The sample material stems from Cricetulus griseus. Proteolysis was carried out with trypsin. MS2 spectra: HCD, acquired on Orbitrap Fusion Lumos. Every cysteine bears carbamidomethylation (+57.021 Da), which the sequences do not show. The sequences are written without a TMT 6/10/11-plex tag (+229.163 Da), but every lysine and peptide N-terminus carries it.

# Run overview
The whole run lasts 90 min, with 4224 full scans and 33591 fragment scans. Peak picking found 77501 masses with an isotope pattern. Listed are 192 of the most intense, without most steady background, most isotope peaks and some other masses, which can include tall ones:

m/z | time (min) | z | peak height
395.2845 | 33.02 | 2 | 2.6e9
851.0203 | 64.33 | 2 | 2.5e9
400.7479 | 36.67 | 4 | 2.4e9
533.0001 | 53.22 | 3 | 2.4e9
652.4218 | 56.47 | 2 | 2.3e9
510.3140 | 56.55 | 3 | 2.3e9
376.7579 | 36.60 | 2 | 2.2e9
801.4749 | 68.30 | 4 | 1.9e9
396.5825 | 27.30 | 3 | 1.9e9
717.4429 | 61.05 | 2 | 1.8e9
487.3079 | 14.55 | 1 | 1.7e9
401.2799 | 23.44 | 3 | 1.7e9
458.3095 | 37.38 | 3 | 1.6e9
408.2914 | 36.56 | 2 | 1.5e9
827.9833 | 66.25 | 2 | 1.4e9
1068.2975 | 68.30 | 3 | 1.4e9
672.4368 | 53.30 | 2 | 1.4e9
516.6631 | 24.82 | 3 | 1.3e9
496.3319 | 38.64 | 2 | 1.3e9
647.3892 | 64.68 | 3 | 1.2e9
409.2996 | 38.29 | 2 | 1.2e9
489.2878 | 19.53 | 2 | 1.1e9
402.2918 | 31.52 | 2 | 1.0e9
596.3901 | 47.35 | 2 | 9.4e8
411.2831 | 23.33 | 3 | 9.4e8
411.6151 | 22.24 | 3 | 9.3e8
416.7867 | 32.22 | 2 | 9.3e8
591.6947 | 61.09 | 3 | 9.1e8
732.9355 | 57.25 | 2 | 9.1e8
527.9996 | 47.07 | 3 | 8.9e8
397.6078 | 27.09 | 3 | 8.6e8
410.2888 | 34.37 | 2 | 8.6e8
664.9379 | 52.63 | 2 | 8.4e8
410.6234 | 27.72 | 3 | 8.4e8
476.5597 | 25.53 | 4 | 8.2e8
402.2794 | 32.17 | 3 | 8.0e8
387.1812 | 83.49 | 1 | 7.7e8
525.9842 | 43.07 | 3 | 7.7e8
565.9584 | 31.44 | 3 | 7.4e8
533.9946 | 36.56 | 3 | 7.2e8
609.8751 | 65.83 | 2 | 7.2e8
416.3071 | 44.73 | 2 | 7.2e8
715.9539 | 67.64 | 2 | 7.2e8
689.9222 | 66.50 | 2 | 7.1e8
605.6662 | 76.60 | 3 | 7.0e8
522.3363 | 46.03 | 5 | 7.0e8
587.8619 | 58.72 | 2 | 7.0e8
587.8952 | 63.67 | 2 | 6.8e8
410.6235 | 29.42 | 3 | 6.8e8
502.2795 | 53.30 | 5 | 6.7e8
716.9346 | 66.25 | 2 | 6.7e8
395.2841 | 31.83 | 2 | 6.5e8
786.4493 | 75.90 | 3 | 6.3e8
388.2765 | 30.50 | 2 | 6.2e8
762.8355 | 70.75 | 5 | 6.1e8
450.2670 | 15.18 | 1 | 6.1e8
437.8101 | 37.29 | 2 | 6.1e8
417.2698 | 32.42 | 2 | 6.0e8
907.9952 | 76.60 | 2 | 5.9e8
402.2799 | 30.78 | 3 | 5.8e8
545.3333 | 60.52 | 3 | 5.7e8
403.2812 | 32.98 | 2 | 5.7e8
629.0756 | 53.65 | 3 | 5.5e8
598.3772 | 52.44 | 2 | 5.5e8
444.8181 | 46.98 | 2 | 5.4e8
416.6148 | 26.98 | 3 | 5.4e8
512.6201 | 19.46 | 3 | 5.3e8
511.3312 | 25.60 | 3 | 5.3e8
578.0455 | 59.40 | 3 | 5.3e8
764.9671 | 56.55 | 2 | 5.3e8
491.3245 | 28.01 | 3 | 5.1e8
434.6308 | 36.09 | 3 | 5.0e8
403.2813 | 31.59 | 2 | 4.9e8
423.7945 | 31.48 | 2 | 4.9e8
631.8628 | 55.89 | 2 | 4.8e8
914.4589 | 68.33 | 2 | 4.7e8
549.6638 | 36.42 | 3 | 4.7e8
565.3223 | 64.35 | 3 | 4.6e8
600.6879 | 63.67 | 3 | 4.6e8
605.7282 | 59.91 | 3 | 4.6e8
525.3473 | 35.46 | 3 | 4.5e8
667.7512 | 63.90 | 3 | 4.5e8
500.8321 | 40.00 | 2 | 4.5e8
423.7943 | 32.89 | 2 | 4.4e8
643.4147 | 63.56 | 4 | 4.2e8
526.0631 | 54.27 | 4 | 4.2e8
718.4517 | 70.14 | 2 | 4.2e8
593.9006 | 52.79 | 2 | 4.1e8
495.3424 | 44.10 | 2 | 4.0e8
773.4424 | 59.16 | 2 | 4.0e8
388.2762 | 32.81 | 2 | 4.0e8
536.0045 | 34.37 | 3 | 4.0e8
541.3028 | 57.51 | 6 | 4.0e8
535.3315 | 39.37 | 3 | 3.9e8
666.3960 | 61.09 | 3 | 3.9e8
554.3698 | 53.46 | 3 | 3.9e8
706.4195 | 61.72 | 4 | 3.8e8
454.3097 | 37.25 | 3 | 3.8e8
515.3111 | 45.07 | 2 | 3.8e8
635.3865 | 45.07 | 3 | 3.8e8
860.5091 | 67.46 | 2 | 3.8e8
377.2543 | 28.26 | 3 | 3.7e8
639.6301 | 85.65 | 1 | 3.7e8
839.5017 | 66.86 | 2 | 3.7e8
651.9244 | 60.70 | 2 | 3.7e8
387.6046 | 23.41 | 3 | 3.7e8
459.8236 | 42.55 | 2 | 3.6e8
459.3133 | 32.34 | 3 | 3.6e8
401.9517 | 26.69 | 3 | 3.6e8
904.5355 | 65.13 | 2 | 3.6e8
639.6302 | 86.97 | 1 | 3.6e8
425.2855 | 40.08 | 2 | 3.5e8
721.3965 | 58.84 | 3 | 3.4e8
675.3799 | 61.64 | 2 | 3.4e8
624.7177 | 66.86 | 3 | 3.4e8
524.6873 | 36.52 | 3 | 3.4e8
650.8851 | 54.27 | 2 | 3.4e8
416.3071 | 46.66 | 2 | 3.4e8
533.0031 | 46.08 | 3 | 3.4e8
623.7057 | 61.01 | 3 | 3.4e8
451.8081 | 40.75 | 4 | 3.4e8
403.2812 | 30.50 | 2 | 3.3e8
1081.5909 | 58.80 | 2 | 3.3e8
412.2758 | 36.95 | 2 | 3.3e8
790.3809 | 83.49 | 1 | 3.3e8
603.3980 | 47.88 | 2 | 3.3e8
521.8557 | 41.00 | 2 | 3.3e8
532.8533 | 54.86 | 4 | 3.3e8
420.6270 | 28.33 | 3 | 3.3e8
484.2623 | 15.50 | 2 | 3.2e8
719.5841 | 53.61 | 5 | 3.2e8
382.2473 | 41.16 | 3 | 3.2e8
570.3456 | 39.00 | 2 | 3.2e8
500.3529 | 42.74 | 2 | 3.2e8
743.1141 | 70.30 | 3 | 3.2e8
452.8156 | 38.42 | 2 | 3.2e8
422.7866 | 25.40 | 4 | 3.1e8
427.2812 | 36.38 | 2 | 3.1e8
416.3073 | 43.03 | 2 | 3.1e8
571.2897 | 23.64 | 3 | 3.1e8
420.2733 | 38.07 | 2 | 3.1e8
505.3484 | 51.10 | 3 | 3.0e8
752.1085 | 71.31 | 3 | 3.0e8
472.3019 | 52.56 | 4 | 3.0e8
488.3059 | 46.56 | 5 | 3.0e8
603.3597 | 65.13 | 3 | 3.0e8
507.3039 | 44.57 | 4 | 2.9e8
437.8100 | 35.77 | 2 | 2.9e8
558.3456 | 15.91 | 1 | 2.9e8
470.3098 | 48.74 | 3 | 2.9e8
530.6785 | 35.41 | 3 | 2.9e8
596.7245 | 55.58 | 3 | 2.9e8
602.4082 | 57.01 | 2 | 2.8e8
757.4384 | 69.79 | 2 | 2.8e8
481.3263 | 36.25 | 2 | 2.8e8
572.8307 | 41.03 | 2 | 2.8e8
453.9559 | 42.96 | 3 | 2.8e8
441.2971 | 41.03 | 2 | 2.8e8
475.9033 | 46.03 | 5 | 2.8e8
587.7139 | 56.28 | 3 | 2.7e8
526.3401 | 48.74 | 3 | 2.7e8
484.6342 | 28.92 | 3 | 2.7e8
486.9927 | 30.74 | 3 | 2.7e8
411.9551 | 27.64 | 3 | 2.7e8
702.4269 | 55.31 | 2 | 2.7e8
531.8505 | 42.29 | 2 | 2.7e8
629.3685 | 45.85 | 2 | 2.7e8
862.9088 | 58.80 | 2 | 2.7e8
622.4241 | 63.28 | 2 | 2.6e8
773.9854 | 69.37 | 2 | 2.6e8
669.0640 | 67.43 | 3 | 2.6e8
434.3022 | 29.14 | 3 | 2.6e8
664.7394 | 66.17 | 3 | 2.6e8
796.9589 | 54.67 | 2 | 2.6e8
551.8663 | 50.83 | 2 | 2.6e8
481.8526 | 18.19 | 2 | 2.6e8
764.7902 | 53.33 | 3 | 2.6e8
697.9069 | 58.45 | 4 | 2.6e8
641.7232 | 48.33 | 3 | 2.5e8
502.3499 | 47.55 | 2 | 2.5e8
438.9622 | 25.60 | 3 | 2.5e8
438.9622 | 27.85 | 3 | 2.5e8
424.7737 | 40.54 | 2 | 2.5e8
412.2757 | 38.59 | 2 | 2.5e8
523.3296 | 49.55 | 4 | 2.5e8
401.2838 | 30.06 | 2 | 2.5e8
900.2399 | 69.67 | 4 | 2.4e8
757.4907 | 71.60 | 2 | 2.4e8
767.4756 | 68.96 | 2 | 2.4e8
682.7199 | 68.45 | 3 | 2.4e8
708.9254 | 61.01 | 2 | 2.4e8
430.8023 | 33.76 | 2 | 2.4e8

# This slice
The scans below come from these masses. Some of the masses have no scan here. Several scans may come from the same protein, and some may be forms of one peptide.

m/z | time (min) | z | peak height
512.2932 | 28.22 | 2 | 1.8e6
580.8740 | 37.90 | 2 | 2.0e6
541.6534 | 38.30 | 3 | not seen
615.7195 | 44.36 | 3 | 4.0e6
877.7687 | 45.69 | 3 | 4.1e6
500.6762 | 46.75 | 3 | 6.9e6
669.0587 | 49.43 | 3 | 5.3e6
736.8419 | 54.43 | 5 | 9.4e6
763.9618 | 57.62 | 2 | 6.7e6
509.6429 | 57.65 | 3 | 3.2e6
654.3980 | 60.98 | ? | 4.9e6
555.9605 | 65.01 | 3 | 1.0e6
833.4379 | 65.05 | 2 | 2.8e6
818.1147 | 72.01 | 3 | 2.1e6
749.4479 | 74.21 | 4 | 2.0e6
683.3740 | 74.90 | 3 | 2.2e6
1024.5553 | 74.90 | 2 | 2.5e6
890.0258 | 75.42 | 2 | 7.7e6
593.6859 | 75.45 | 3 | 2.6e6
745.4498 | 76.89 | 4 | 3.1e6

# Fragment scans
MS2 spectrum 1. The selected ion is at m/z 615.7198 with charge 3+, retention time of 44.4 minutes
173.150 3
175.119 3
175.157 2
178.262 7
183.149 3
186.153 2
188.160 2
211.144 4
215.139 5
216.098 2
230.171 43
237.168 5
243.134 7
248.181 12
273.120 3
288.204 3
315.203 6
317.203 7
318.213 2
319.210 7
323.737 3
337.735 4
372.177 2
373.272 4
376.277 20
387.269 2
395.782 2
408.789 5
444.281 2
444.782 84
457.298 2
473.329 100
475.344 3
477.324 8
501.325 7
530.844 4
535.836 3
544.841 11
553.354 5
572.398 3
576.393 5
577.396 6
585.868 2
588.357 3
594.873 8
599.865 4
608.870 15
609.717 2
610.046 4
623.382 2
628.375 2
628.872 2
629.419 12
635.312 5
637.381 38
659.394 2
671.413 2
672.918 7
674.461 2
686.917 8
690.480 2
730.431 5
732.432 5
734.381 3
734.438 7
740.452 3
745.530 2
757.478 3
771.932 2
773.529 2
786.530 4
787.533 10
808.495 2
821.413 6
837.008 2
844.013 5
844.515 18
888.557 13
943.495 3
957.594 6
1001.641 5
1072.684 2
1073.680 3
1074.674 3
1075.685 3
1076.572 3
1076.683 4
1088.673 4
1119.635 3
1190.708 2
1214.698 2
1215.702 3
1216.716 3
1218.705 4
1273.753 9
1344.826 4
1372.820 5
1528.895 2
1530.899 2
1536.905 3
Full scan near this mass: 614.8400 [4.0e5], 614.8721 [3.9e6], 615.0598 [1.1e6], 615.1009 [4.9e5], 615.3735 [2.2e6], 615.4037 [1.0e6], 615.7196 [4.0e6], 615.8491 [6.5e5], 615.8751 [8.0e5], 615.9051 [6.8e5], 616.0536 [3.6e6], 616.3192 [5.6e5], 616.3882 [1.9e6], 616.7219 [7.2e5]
Best match: SKVDISQGVPK
Confidence: 99%
Source protein: 60S ribosomal export protein NMD3 (Nmd3, A0A9J7F542)
Peaks accounted for:
  473.329 y2
  444.782 b4^2
  230.171 cleaved tag
  637.381 b8^2
  376.277 y1
  844.515 y6
  608.870 b7^2
  888.557 b4
  629.419 y4
  544.841 b6^2
  1273.753 b8
  686.917 b9^2
  317.203 b1
  501.325 b5^2
  957.594 y7
  1372.820 b9
  237.168 y2^2
  1001.641 b5
  610.046 prec-NH3^3
  1344.826 a9
  1088.673 b6
  599.865 b7-H2O^2
  337.735 b2^2
  535.836 b6-H2O^2
  572.398 y3
  740.452 y5-NH3
  757.478 y5
  273.120 int SQG
  387.269 b3^2
  674.461 b2
  773.529 b3
  628.872 b8-NH3^2
  745.530 a3
  628.375 b8-H2O^2
  609.717 prec-H2O^3
  216.098 int SQ

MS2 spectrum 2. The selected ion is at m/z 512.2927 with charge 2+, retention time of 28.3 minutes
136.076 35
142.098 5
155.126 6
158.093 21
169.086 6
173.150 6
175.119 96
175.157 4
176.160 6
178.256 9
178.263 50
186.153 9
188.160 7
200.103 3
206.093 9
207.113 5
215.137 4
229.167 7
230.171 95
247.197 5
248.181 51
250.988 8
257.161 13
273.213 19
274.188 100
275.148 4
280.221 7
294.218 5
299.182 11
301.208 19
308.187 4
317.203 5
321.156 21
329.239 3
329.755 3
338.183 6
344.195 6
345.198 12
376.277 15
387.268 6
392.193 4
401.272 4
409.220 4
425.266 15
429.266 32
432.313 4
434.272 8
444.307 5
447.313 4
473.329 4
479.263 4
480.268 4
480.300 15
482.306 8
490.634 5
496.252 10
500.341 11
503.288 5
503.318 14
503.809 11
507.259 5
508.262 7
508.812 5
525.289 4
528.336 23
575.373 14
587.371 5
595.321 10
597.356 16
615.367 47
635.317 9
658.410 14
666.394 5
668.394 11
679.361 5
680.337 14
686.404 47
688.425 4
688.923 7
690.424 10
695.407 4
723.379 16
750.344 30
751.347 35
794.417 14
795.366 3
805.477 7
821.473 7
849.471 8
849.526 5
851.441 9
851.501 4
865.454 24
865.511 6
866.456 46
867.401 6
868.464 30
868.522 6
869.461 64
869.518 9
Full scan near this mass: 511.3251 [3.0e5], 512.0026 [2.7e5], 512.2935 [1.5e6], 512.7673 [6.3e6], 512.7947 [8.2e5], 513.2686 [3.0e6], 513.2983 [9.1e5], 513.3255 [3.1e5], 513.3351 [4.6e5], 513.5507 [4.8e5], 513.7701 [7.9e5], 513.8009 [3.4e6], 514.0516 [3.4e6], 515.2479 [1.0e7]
Best match: AQVSAYR
Confidence: 99%
Source protein: Caspase-8 (Casp8, B2CMK5)
Peaks accounted for:
  175.119 y1
  230.171 cleaved tag
  615.367 b4
  686.404 b5
  136.076 immonium Y
  429.266 b2
  528.336 b3
  321.156 y2-NH3
  158.093 y1-NH3
  301.208 b1
  273.213 a1
  597.356 b4-H2O
  723.379 y6
  658.410 a5
  500.341 a3
  668.394 b5-H2O
  496.252 y4
  595.321 y5
  849.471 b6
  821.473 a6
  338.183 y2
  587.371 a4
  503.288 prec-H2O^2
  409.220 y3
  392.193 y3-NH3
  401.272 a2

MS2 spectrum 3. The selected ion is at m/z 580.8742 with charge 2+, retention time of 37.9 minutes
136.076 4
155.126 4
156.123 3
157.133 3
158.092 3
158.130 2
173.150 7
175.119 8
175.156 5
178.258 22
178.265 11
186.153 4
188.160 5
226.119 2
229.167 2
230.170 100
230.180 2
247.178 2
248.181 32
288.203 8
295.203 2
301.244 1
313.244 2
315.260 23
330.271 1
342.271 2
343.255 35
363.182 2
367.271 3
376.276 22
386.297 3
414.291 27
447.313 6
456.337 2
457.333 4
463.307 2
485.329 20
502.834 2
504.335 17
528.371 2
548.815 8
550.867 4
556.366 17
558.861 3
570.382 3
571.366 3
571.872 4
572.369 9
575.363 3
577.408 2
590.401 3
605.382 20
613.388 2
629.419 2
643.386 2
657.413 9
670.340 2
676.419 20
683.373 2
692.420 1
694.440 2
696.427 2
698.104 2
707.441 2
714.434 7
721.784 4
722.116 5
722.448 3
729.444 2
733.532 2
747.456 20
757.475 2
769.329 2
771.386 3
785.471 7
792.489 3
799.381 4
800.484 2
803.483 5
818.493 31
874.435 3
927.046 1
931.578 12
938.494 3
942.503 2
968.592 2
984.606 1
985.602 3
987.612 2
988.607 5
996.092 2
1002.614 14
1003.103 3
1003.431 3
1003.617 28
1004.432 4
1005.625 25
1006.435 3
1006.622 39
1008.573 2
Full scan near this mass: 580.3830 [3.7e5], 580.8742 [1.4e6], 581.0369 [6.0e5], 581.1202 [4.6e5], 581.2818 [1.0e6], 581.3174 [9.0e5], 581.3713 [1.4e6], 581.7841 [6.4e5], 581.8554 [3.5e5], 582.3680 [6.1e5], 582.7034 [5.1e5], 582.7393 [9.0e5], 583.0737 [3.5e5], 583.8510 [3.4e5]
Best match: LAAATGAK
Confidence: 99%
Source protein: WD repeat-containing protein 11 (Wdr11, A0A9J7FLU1)
Peaks accounted for:
  230.170 cleaved tag
  343.255 b1
  818.493 y7
  414.291 b2
  315.260 a1
  376.276 y1
  676.419 y5
  485.329 b3
  747.456 y6
  605.382 y4
  504.335 y3
  556.366 b4
  657.413 b5
  785.471 b7
  714.434 b6
  447.313 y2
  457.333 a3
  571.872 prec-H2O^2
  386.297 a2
  800.484 y7-H2O
  696.427 b6-H2O
  757.475 a7
  528.371 a4
  629.419 a5
  729.444 y6-H2O

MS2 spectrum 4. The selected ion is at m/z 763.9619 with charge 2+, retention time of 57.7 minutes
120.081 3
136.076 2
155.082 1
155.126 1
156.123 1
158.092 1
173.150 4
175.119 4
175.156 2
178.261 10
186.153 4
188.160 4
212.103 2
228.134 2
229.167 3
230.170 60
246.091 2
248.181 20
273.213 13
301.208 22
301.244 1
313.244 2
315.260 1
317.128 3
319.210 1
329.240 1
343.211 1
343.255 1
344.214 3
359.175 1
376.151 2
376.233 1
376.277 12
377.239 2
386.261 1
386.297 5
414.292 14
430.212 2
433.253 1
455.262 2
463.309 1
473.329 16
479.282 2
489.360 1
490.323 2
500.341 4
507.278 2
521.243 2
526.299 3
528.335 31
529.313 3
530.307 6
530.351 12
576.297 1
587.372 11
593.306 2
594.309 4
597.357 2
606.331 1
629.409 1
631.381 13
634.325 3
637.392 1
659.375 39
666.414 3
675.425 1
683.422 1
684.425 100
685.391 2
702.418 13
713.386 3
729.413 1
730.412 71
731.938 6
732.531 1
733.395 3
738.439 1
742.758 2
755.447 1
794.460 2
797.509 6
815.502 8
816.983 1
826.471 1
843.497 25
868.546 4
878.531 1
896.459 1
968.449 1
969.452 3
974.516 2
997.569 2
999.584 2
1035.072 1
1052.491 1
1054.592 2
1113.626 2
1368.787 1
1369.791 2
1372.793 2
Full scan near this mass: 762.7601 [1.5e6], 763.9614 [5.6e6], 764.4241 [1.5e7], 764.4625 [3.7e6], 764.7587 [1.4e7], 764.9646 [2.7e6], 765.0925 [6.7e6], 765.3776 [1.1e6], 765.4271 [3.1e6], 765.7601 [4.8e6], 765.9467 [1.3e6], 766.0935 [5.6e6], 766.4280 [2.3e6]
Best match: ALNMAIPGGPK
Confidence: 99%
Source protein: Pre-mRNA-processing-splicing factor 8 (Prpf8, A0A9J7GDA7)
Peaks accounted for:
  684.425 y5
  730.412 b5
  230.170 cleaved tag
  659.375 b4
  528.335 b3
  843.497 b6
  301.208 b1
  473.329 y2
  414.292 b2
  631.381 a4
  702.418 a5
  273.213 a1
  530.351 y3
  376.277 y1
  587.372 y4
  815.502 a6
  797.509 y6
  386.297 a2
  500.341 a3
  868.546 y7
  713.386 b5-NH3
  317.128 int NMA
  228.134 int LN
  999.584 y8
  246.091 int NM
  1113.626 y9
  212.103 int PGG
  430.212 int LNMA
  1054.592 b9
  997.569 b8
  359.175 int LNM
  755.447 prec-NH3^2
  155.082 int PG
  826.471 b6-NH3

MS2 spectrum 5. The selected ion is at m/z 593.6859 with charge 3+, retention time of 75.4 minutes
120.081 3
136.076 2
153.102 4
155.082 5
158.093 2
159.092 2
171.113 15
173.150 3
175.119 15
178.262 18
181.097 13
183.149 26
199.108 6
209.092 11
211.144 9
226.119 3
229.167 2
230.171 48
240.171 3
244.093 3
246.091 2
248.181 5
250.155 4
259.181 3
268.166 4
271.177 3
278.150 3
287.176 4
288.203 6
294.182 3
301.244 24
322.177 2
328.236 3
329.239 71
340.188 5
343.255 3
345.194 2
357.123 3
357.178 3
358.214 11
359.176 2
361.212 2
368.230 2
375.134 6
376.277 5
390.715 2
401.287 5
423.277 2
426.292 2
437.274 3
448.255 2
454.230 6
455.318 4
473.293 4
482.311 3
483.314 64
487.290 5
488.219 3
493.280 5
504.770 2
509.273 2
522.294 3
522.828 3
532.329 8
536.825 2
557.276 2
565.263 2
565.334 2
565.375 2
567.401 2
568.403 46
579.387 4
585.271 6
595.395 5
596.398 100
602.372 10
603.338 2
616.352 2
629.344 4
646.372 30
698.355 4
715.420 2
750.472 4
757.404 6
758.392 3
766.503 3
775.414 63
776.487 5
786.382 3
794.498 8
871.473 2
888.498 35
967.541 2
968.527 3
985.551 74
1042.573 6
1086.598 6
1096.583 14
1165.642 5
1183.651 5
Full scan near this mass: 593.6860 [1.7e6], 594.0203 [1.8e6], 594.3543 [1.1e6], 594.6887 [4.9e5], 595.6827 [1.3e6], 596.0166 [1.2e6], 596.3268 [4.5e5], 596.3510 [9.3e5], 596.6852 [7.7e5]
Best match: VPGLPTPIENMILR
Confidence: 99%
Source protein: Pre-mRNA-processing-splicing factor 8 (Prpf8, A0A9J7GDA7)
Peaks accounted for:
  596.398 b4
  985.551 y8
  329.239 b1
  483.314 b3
  775.414 y6
  230.171 cleaved tag
  568.403 a4
  888.498 y7
  646.372 y5
  183.149 int LP-CO
  301.244 a1
  175.119 y1
  171.113 int GL
  181.097 int PT-H2O
  358.214 int MIL
  211.144 int LP
  794.498 b6
  532.329 y4
  454.230 int PIEN
  757.404 y6-H2O
  199.108 int PT
  288.203 y2
  1086.598 y9
  585.271 int PIENM
  375.134 int ENM
  493.280 y8^2
  1165.642 y10-H2O
  155.082 int PG
  1183.651 y10
  401.287 y3
  340.188 int PIE
  776.487 b6-H2O
  268.166 int PGL
  455.318 a3
  698.355 int PIENMI
  629.344 y5-NH3
  271.177 y2-NH3
  244.093 int EN
  766.503 a6
  357.178 int IEN
  488.219 int IENM
  968.527 y8-NH3
  758.392 y6-NH3
  357.123 int ENM-H2O
  359.176 int NMI
  246.091 int NM
  322.177 int PIE-H2O
  426.292 b2
  158.093 y1-NH3
  871.473 y7-NH3
  967.541 y8-H2O

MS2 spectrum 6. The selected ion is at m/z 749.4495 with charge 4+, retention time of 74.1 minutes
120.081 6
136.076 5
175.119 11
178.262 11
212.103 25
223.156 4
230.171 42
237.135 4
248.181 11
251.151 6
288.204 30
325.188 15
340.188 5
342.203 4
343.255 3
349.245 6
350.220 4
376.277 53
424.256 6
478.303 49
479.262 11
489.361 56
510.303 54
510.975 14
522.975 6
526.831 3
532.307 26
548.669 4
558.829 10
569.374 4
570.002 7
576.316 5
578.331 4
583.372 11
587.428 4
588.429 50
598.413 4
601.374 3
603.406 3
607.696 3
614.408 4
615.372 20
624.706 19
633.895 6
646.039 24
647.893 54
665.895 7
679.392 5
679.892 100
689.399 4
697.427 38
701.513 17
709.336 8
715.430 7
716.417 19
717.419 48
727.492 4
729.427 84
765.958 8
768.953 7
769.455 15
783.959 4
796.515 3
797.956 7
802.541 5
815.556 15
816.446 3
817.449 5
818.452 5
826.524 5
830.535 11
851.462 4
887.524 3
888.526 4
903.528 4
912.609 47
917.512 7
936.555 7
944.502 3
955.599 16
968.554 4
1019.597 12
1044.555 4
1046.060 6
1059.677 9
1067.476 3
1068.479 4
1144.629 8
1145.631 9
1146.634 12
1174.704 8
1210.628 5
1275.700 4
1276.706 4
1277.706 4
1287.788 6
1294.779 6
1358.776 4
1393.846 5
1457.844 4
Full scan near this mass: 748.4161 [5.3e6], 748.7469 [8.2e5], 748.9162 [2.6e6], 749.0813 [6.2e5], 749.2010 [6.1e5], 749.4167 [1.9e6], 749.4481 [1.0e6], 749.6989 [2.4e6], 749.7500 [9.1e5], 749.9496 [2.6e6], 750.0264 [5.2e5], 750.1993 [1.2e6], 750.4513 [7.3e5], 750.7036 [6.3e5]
Best match: KGM[+15.9949]LDPLEVHLLDFPNIVIK
Confidence: 99%
Source protein: Pre-mRNA-processing-splicing factor 8 (Prpf8, A0A9J7GDA7)
Peaks accounted for:
  679.892 b8^2
  729.427 b9^2
  489.361 y2
  510.303 b5^2
  376.277 y1
  588.429 y3
  912.609 y6
  230.171 cleaved tag
  532.307 b10^3
  212.103 int PN
  646.039 b13^3
  615.372 b7^2
  701.513 y4
  955.599 b5-CH4SO
  325.188 int PNI
  815.556 y5
  1019.597 b5
  479.262 int LEVH
  558.829 b6^2
  1059.677 y7
  1174.704 y8
  570.002 b11^3
  797.956 b10^2
  251.151 int HL
  120.081 immonium F
  1287.788 y9
  1294.779 b8-CH4SO
  424.256 int PNIV
  1393.846 b9-CH4SO
  576.316 int PLEVH
  340.188 int PLE
  237.135 int VH
  223.156 int HL-CO
  727.492 b3-CH4SO
  1457.844 b9
  587.428 b1
  1358.776 b8
  689.399 int PLEVHL
  968.554 b13^2
  350.220 int VHL
  342.203 int LEV
  607.696 b12^3

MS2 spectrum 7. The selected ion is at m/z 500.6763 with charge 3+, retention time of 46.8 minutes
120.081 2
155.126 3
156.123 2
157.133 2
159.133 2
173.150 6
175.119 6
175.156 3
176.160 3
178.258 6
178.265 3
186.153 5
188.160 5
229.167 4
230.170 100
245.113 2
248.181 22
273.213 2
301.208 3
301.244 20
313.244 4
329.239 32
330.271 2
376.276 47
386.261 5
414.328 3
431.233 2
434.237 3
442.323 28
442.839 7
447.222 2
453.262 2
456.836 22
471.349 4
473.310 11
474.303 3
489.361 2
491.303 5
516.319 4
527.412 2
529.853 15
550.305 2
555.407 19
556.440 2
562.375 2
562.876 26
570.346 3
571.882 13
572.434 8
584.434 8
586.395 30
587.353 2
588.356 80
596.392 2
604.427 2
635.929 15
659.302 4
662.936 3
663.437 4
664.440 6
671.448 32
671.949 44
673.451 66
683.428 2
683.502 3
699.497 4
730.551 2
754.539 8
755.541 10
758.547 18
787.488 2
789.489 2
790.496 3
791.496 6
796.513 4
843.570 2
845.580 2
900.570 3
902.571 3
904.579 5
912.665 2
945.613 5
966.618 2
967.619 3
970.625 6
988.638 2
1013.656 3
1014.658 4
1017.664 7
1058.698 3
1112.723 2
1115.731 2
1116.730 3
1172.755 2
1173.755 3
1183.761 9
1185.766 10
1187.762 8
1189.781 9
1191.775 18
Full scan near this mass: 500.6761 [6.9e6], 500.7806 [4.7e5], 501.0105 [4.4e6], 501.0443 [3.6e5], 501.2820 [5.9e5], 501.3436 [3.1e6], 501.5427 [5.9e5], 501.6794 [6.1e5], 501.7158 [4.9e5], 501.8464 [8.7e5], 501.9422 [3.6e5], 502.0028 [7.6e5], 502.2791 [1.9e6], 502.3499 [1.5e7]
Best match: VILKPDK
Confidence: 99%
Source protein: Pre-mRNA-processing-splicing factor 8 (Prpf8, A0A9J7GDA7)
Peaks accounted for:
  230.170 cleaved tag
  588.356 y3
  376.276 y1
  329.239 b1
  586.395 y6^2
  442.323 b2
  562.876 b6^2
  456.836 b4^2
  301.244 a1
  555.407 b3
  529.853 y5^2
  473.310 y4^2
  584.434 int ILK
  945.613 y4
  491.303 y2
  414.328 a2
  570.346 y3-H2O
  1058.698 y5
  683.428 int LKPD
  527.412 a3
  912.665 b4

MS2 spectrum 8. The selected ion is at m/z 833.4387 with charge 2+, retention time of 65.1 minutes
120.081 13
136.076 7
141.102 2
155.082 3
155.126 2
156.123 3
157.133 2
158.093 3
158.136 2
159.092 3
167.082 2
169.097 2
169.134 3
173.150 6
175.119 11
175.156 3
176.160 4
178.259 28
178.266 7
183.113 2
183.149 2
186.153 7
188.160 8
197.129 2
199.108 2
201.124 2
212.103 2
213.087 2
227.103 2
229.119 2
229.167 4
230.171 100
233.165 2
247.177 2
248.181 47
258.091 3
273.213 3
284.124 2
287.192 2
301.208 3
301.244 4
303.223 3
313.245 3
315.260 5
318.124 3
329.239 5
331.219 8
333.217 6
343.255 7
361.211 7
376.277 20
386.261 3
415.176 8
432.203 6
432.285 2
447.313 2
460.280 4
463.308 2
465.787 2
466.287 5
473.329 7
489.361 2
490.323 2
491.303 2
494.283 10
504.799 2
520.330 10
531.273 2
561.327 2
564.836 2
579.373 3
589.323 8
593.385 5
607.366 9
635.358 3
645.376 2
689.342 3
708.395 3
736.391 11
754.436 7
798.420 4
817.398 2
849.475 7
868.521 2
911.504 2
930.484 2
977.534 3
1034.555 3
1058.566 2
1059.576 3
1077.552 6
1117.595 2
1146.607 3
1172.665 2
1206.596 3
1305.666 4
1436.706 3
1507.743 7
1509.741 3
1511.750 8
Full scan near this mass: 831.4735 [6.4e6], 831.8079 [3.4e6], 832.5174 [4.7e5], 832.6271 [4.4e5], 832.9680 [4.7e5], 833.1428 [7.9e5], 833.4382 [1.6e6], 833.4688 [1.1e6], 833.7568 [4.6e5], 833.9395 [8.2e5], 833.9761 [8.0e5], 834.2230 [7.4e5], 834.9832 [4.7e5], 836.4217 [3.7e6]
Best match: MVEFLQGTVPCR
Confidence: 99%
Source protein: 60S ribosomal export protein NMD3 (Nmd3, A0A9J7F542)
Peaks accounted for:
  230.171 cleaved tag
  120.081 immonium F
  175.119 y1
  736.391 b4
  589.323 b3
  415.176 y3-NH3
  361.211 b1
  849.475 b5
  1077.552 y9
  432.203 y3
  333.217 a1
  460.280 b2
  1305.666 y11
  1034.555 b7
  689.342 y6
  1206.596 y10
  977.534 b6
  708.395 a4
  158.093 y1-NH3
  318.124 y2-NH3
  432.285 a2
  1117.595 b8-H2O
  817.398 y7
  561.327 a3
  930.484 y8
  531.273 y4

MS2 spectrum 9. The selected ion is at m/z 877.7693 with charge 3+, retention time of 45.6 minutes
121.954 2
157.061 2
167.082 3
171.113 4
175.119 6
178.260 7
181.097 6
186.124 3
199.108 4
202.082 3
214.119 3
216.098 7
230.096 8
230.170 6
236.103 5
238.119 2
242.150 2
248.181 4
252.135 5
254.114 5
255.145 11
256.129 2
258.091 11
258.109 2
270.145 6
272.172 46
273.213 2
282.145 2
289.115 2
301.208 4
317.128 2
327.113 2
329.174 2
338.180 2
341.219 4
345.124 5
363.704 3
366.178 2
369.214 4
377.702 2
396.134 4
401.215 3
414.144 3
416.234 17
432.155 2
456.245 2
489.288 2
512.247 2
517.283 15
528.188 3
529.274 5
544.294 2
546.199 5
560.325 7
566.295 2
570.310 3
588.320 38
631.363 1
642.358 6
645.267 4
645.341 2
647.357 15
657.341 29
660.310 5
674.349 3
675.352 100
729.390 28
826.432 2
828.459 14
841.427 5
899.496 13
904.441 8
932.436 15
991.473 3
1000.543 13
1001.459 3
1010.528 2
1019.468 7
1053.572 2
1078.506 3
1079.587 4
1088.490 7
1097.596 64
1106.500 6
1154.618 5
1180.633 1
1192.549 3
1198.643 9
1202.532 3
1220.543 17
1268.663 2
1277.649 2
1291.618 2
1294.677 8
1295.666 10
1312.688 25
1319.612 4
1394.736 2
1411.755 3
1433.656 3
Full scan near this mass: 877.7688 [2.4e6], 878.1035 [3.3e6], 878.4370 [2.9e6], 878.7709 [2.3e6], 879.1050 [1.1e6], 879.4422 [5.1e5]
Best match: ADTASPCSSNVNTPTAVSLQEPR
Confidence: 99%
Source protein: La-related protein 4 isoform X2 (Larp4, A0A9J7JC52)
Peaks accounted for:
  675.352 b5
  1097.596 y10
  272.172 y2
  588.320 b4
  657.341 b5-H2O
  729.390 y6
  1312.688 y12
  416.234 b2
  1220.543 b10
  517.283 b3
  647.357 a5
  932.436 b7
  828.459 y7
  899.496 y8
  1000.543 y9
  258.091 int PC
  255.145 y2-NH3
  1295.666 y12-NH3
  1198.643 y11
  1294.677 y12-H2O
  230.096 int PC-CO
  904.441 a7
  216.098 int NT
  1019.468 b8
  560.325 a4
  1088.490 b9-H2O
  175.119 y1
  230.170 cleaved tag
  181.097 int TP-H2O
  270.145 int PTA
  642.358 y5
  1106.500 b9
  345.124 int SPC
  252.135 int PTA-H2O
  546.199 int PCSSN
  529.274 y4
  841.427 y16-H2O^2
  1319.612 b11
  301.208 b1
  1079.587 y10-H2O
  645.267 int PCSSNV
  199.108 int TP
  369.214 int PTAV
  171.113 int AV
  214.119 int NV
  401.215 y3
  1001.459 b8-H2O
  1192.549 a10
  1411.755 y13
  202.082 int SN
  570.310 b4-H2O
  1433.656 b12
  1078.506 a9
  1202.532 b10-H2O
  991.473 a8
  186.124 int NV-CO
  1291.618 a11
  327.113 int SPC-H2O
  258.109 int QE
  1394.736 y13-NH3
  489.288 a3
  242.150 int LQ
  456.245 int PTAVS
  256.129 int ASP
  289.115 int SSN
  512.247 y4-NH3
  432.155 int SPCS
  238.119 int ASP-H2O
  273.213 a1
  1180.633 y11-H2O

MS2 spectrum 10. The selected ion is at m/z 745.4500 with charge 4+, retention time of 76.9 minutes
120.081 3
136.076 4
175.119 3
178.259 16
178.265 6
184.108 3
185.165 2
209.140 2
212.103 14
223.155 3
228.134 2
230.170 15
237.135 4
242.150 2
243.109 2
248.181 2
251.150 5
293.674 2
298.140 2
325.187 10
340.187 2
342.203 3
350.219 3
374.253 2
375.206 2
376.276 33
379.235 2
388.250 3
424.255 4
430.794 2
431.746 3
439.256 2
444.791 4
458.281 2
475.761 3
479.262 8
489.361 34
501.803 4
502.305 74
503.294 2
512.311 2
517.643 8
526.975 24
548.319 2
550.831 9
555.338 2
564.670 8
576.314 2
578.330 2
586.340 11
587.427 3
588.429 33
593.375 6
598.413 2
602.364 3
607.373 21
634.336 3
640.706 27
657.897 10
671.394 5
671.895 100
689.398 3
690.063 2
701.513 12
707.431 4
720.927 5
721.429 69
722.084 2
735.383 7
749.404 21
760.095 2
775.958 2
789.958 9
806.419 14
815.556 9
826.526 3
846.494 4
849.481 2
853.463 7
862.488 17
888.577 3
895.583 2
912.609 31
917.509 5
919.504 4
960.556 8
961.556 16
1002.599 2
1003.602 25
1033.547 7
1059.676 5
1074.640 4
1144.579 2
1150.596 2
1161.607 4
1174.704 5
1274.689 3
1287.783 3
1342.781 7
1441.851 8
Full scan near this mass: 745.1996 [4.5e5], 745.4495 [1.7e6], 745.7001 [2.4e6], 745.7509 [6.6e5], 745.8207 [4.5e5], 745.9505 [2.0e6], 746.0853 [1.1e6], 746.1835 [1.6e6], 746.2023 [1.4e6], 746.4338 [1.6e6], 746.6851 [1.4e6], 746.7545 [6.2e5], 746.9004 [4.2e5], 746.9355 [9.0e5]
Compared with scan 6, this peptide measures about 16.00 Da lighter. Shared peaks include scan 6's y2, y3, y4, y5, y6, y7, y8 and y9. Shifted by that mass, divided by the ion's charge: scan 6's b5 to 1003.602, b5^2 to 502.305, b6^2 to 550.831, b7^2 to 607.373, b8 to 1342.781.
Best match: KGMLDPLEVHLLDFPNIVIK
Confidence: 99%
Source protein: Pre-mRNA-processing-splicing factor 8 (Prpf8, A0A9J7GDA7)
Peaks accounted for:
  671.895 b8^2
  502.305 b5^2
  721.429 b9^2
  489.361 y2
  376.276 y1
  588.429 y3
  912.609 y6
  640.706 b13^3
  1003.602 b5
  526.975 b10^3
  607.373 b7^2
  230.170 cleaved tag
  212.103 int PN
  701.513 y4
  325.187 int PNI
  789.958 b10^2
  550.831 b6^2
  815.556 y5
  960.556 b13^2
  479.262 int LEVH
  564.670 b11^3
  1441.851 b9
  1342.781 b8
  1174.704 y8
  1059.676 y7
  251.150 int HL
  846.494 b11^2
  444.791 b4^2
  237.135 int VH
  424.255 int PNIV
  388.250 b3^2
  602.364 b12^3
  120.081 immonium F
  223.155 int HL-CO
  689.398 int PLEVHL
  184.108 int PN-CO
  1287.783 y9
  888.577 b4
  350.219 int VHL
  342.203 int LEV
  587.427 b1
  895.583 y6-NH3
  340.187 int PLE
  576.314 int PLEVH
  760.095 b16^3
  722.084 b15^3
  209.140 int VH-CO
  439.256 int LDPL
  228.134 int NI

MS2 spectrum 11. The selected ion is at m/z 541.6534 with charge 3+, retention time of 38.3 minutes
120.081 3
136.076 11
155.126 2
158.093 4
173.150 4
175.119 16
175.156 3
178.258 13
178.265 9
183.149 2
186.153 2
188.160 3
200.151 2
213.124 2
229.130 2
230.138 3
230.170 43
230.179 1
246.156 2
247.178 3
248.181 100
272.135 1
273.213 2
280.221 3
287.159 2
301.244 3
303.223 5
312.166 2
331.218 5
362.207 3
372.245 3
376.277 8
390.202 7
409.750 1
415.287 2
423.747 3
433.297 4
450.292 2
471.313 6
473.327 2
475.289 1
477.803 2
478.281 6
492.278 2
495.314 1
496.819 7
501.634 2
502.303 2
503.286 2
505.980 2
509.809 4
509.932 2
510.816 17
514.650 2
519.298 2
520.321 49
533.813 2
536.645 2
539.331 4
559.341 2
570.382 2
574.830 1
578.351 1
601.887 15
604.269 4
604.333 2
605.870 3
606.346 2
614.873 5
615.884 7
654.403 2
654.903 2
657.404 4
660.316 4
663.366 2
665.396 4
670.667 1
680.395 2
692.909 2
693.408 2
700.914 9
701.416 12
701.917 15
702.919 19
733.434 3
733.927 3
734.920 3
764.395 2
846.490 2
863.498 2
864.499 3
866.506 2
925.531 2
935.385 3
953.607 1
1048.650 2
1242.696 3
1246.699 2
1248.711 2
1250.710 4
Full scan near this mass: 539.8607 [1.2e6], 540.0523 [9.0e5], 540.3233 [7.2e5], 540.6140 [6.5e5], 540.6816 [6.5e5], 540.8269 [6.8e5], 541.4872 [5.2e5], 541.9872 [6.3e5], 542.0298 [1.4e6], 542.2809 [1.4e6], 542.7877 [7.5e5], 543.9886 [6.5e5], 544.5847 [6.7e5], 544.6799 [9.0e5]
Best match: TFQGKPIM[+15.9949]AR
Confidence: 90%
Source protein: La-related protein 4 isoform X2 (Larp4, A0A9J7JC52)
Peaks accounted for:
  520.321 prec-CH4SO^3
  230.170 cleaved tag
  510.816 b5^2
  175.119 y1
  615.884 b7^2
  303.223 a1
  331.218 b1
  539.331 y5-CH4SO
  158.093 y1-NH3
  120.081 immonium F
  680.395 b8-H2O^2
  246.156 y2
  663.366 b4
  606.346 b3
  450.292 a2
  229.130 y2-NH3
  559.341 b6^2
  502.303 b5-NH3^2
  578.351 a3
  953.607 y7-CH4SO

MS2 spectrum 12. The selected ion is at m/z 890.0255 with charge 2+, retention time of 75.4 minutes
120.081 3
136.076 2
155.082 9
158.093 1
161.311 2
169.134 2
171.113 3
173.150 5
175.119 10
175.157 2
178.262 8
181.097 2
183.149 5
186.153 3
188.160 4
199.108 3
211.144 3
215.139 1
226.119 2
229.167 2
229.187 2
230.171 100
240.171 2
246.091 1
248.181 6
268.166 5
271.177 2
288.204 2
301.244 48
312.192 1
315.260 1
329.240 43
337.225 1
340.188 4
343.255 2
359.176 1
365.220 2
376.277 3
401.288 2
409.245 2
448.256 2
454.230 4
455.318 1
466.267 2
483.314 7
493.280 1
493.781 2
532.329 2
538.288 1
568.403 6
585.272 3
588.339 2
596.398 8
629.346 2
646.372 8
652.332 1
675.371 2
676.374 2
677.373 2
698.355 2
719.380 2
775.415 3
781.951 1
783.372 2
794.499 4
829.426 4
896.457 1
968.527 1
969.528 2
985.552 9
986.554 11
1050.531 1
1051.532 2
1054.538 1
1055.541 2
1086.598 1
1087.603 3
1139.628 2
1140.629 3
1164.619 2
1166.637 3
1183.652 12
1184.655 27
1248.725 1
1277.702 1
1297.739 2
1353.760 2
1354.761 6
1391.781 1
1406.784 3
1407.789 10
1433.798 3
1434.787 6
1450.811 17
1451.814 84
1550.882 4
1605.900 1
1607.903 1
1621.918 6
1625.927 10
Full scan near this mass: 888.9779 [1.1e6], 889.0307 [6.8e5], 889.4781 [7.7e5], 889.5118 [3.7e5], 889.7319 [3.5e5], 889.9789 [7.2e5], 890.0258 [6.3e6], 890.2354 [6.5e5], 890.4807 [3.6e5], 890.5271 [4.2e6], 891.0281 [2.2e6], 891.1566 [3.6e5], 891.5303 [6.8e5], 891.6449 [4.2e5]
The same neutral mass as scan 5, at another charge and at about the same time. The peaks in common include scan 5's y3, y4, y5, y6, y8, y8^2, y9 and y10.
Best match: VPGLPTPIENMILR
Confidence: 99%
Source protein: Pre-mRNA-processing-splicing factor 8 (Prpf8, A0A9J7GDA7)
Peaks accounted for:
  230.171 cleaved tag
  301.244 a1
  329.240 b1
  1450.811 y13
  1183.652 y10
  986.554 y8 13C
  175.119 y1
  985.552 y8
  646.372 y5
  596.398 b4
  483.314 b3
  568.403 a4
  268.166 int PGL
  340.188 int PIE
  794.499 b6
  454.230 int PIEN
  1433.798 y13-NH3
  585.272 int PIENM
  775.415 y6
  629.346 y5-NH3
  532.329 y4
  288.204 y2
  409.245 int LPTP
  466.267 int PGLPT
  271.177 y2-NH3
  698.355 int PIENMI
  401.288 y3
  365.220 int PGLP
  1353.760 y12
  538.288 int PTPIE
  1086.598 y9
  359.176 int NMI
  158.093 y1-NH3
  312.192 int LPT
  455.318 a3
  652.332 int PTPIEN
  493.280 y8^2
  968.527 y8-NH3

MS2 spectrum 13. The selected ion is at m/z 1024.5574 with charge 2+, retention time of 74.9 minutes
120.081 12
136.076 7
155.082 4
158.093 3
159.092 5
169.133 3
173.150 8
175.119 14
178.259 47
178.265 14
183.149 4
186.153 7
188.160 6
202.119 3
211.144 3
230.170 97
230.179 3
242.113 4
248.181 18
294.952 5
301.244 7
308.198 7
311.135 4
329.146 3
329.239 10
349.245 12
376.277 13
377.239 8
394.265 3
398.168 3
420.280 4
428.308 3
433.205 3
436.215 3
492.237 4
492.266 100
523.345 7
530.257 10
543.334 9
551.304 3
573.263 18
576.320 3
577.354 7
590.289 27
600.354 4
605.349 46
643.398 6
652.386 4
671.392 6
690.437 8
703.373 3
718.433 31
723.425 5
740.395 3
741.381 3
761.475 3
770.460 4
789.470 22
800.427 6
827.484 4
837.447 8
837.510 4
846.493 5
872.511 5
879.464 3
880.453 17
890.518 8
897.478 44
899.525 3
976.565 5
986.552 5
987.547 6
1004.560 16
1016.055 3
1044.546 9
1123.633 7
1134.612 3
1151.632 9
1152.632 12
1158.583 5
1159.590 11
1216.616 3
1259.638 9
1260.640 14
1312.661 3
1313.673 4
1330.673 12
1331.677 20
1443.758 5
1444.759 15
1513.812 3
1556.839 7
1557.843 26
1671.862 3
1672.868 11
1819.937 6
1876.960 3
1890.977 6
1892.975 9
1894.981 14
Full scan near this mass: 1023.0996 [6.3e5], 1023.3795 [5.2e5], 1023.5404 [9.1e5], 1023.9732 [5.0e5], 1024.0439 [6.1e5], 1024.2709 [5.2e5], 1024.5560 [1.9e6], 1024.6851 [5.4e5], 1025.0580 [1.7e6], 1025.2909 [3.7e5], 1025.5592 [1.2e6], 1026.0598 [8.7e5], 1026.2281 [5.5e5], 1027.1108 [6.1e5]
Best match: FDLLATNFPPLPGSSSR
Confidence: 99%
Source protein: La-related protein 4 isoform X2 (Larp4, A0A9J7JC52)
Peaks accounted for:
  492.266 b2
  230.170 cleaved tag
  605.349 b3
  897.478 y9
  718.433 b4
  590.289 y6
  789.470 b5
  573.263 y6-NH3
  880.453 y9-NH3
  1004.560 b7
  175.119 y1
  1260.640 y12 13C
  120.081 immonium F
  1330.673 y13
  1152.632 b8 13C
  349.245 a1
  1044.546 y10
  1259.638 y12
  1151.632 b8
  377.239 b1
  690.437 a4
  890.518 b6
  1556.839 y15
  308.198 int PPL
  577.354 a3
  1123.633 a8
  800.427 y8
  987.547 b7-H2O 13C
  872.511 b6-H2O
  1443.758 y14
  986.552 b7-H2O
  976.565 a7
  1158.583 y11
  155.082 int PG
  242.113 int PGS
  1313.673 y13-H2O 13C
  183.149 int PL-CO
  329.146 int PGSS
  703.373 y7
  1134.612 b8-NH3
  879.464 y9-H2O
  436.215 y4
  211.144 int PL
  1312.661 y13-H2O
  761.475 a5
  158.093 y1-NH3
  1671.862 y16

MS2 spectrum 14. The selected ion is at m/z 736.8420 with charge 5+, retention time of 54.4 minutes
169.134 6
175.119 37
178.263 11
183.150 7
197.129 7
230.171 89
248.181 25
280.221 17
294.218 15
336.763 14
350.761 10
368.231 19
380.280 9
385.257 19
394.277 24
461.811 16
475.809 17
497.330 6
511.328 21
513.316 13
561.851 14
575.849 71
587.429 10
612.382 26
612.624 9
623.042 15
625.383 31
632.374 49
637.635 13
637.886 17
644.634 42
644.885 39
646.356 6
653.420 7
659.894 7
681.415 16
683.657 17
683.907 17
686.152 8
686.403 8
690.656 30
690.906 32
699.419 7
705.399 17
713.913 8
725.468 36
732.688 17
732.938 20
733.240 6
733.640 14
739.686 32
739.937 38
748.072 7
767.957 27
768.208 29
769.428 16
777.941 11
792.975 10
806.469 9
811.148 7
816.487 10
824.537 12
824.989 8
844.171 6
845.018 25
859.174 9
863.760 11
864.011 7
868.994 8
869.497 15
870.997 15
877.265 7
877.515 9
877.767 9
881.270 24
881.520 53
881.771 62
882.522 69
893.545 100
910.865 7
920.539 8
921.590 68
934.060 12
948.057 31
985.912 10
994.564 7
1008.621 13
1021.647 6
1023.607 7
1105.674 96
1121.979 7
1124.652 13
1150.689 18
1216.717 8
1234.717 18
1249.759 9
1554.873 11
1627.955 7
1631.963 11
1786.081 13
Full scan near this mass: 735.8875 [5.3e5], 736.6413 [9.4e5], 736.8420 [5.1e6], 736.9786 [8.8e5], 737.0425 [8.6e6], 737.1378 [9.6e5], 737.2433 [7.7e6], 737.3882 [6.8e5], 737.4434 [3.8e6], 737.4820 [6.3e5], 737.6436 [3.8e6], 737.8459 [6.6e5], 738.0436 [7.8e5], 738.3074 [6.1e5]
Best match: KLSYAEVCQKPPKEPSPVLVQPLR
Confidence: 99%
Source protein: La-related protein 4 isoform X2 (Larp4, A0A9J7JC52)
Peaks accounted for:
  893.545 y14^2
  1105.674 y10
  230.171 cleaved tag
  575.849 b6^2
  921.590 y8
  632.374 b10^3
  175.119 y1
  725.468 y6
  625.383 b7^2
  948.057 b10^2
  612.382 y5
  845.018 y13^2
  394.277 b3^2
  511.328 b5^2
  368.231 y3-NH3
  385.257 y3
  1150.689 b6
  1234.717 y11
  475.809 b4^2
  705.399 b8^2
  769.428 b9^2
  681.415 int PPKE
  294.218 b1^2
  1786.081 y14
  1008.621 y9
  513.316 y4
  824.537 y7
  350.761 b2^2
  985.912 b18^3
  587.429 b1
  1249.759 b7
  859.174 b14^3
  1216.717 y11-H2O
  920.539 b16^3
  910.865 y20^3
  1023.607 b19^3
  811.148 y17^3
  197.129 int PV
  844.171 y18^3
  646.356 int CQK
  169.134 int PV-CO
  1021.647 b5
  733.240 prec-H2O^5

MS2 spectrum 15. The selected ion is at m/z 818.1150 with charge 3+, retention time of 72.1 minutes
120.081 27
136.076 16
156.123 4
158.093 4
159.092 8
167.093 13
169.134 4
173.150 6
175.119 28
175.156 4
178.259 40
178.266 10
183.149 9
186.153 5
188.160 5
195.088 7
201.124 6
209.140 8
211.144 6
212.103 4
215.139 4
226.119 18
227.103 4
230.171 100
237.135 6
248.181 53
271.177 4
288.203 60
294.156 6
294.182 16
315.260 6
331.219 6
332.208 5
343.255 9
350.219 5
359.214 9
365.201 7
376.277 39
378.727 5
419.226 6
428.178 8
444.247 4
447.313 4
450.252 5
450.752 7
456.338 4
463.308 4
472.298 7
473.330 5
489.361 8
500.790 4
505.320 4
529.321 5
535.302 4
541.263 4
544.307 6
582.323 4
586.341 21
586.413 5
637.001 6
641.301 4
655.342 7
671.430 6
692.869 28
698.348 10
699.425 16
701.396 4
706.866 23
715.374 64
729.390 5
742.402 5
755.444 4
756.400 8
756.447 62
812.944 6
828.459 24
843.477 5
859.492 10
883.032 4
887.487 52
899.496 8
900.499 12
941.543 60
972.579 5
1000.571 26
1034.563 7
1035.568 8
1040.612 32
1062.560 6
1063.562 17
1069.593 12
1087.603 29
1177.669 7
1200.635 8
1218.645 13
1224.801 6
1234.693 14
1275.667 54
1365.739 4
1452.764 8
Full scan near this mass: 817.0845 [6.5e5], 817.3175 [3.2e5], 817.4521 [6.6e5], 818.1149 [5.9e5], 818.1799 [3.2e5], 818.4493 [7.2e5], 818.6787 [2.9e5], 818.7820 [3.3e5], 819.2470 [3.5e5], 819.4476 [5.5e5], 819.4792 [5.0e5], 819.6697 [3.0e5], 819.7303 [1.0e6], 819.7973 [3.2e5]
Best match: ELGGLGMLSMGHVLIPQSDLR
Confidence: 99%
Source protein: Pre-mRNA-processing-splicing factor 8 (Prpf8, A0A9J7GDA7)
Peaks accounted for:
  230.171 cleaved tag
  715.374 y6
  756.447 b6
  941.543 y8
  288.203 y2
  1275.667 b11
  887.487 b7
  1040.612 y9
  1087.603 b9
  175.119 y1
  1000.571 b8
  828.459 y7
  706.866 b12^2
  586.341 b4
  226.119 int PQ
  699.425 b5
  1234.693 y11
  1218.645 b10
  167.093 int GH-CO
  1069.593 b9-H2O
  698.348 y6-NH3
  859.492 a7
  359.214 b1
  183.149 int IP-CO
  756.400 b13^2
  209.140 int HV-CO
  428.178 int PQSD
  1200.635 b10-H2O
  1452.764 y13
  1177.669 y10
  472.298 b2
  195.088 int GH
  201.124 int LS
  237.135 int HV
  331.219 a1
  812.944 b14^2
  211.144 int IP
  294.156 int GHV
  671.430 a5
  350.219 int HVL
  972.579 a8
  529.321 b3
  271.177 y2-NH3
  158.093 y1-NH3
  541.263 int PQSDL
  1365.739 y12

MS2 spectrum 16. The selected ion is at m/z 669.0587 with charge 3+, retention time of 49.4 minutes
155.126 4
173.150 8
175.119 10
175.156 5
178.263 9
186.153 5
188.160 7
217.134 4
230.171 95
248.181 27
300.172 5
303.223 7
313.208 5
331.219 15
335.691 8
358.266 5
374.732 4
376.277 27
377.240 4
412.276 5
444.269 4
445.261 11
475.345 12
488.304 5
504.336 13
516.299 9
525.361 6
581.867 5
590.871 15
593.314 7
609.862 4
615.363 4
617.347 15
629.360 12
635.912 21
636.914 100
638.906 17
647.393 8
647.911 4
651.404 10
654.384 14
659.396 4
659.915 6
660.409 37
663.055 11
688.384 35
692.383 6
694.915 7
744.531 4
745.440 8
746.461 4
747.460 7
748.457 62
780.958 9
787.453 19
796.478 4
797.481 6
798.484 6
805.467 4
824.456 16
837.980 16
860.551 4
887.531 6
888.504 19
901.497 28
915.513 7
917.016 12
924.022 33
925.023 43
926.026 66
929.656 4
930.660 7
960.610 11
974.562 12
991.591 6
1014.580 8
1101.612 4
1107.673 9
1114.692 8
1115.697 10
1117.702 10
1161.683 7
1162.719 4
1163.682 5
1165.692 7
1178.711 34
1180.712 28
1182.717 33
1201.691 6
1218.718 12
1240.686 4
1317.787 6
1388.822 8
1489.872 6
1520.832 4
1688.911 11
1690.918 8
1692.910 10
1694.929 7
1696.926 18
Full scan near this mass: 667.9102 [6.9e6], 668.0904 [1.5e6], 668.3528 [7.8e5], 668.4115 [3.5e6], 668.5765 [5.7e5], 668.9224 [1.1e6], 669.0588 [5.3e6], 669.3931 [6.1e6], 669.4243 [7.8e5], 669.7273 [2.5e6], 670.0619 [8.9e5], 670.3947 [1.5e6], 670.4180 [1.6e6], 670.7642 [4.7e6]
Best match: TNATAVNISRPFQK
Confidence: 99%
Source protein: La-related protein 4 isoform X2 (Larp4, A0A9J7JC52)
Peaks accounted for:
  230.171 cleaved tag
  748.457 y4
  688.384 b5
  901.497 b7
  376.277 y1
  787.453 b6
  837.980 y13^2
  331.219 b1
  617.347 b4
  504.336 y2
  629.360 b10^2
  974.562 y6-NH3
  1218.718 y8
  445.261 b2
  663.055 prec-H2O^3
  651.404 y3
  516.299 b3
  780.958 y12^2
  1388.822 y10
  745.440 y11^2
  1014.580 b8
  694.915 y10^2
  303.223 a1
  887.531 y5-NH3
  991.591 y6
  1201.691 y8-NH3
  1489.872 y11
  1317.787 y9
  358.266 y1-H2O
  488.304 a3
  1240.686 b10-NH3
  1101.612 b9
  374.732 y4^2
  444.269 y5-NH3^2
  659.396 y9^2
  609.862 y8^2

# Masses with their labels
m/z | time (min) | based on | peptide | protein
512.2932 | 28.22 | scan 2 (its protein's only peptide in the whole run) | AQVSAYR | Casp8 (rests on one peptide)
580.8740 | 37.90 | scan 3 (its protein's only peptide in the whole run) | LAAATGAK | Wdr11 (rests on one peptide)
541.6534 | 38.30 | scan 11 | TFQGKPIM[+15.9949]AR | Larp4
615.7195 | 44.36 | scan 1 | SKVDISQGVPK | Nmd3
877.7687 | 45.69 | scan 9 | ADTASPCSSNVNTPTAVSLQEPR | Larp4
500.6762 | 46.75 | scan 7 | VILKPDK | Prpf8
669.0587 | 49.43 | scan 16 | TNATAVNISRPFQK | Larp4
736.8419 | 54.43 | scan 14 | KLSYAEVCQKPPKEPSPVLVQPLR | Larp4
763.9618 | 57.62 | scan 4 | ALNMAIPGGPK | Prpf8
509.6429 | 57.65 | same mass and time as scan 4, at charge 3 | ALNMAIPGGPK | Prpf8
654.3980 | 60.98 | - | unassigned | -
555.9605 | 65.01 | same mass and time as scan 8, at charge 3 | MVEFLQGTVPCR | Nmd3
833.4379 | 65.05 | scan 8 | MVEFLQGTVPCR | Nmd3
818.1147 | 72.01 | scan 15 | ELGGLGMLSMGHVLIPQSDLR | Prpf8
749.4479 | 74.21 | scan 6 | KGM[+15.9949]LDPLEVHLLDFPNIVIK | Prpf8
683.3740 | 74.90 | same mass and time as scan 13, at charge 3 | FDLLATNFPPLPGSSSR | Larp4
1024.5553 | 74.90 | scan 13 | FDLLATNFPPLPGSSSR | Larp4
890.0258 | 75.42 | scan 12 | VPGLPTPIENMILR | Prpf8
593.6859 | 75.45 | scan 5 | VPGLPTPIENMILR | Prpf8
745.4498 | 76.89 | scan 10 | KGMLDPLEVHLLDFPNIVIK | Prpf8

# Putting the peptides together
- Scans 1 and 8: 2 peptides of 60S ribosomal export protein NMD3 (Nmd3, A0A9J7F542). These scans cover residues 38-48 and 208-219 of its 503 residues.
- Scans 4, 5, 6, 7, 10, 12 and 15: 5 peptides of Pre-mRNA-processing-splicing factor 8 (Prpf8, A0A9J7GDA7). These scans cover residues 268-278, 728-741, 1321-1341, 1866-1885 and 1952-1958 of its 2335 residues.
- Scans 9, 11, 13, 14 and 16: 5 peptides of La-related protein 4 isoform X2 (Larp4, A0A9J7JC52). These scans cover residues 258-267, 356-369, 474-490 and 591-637 of its 722 residues.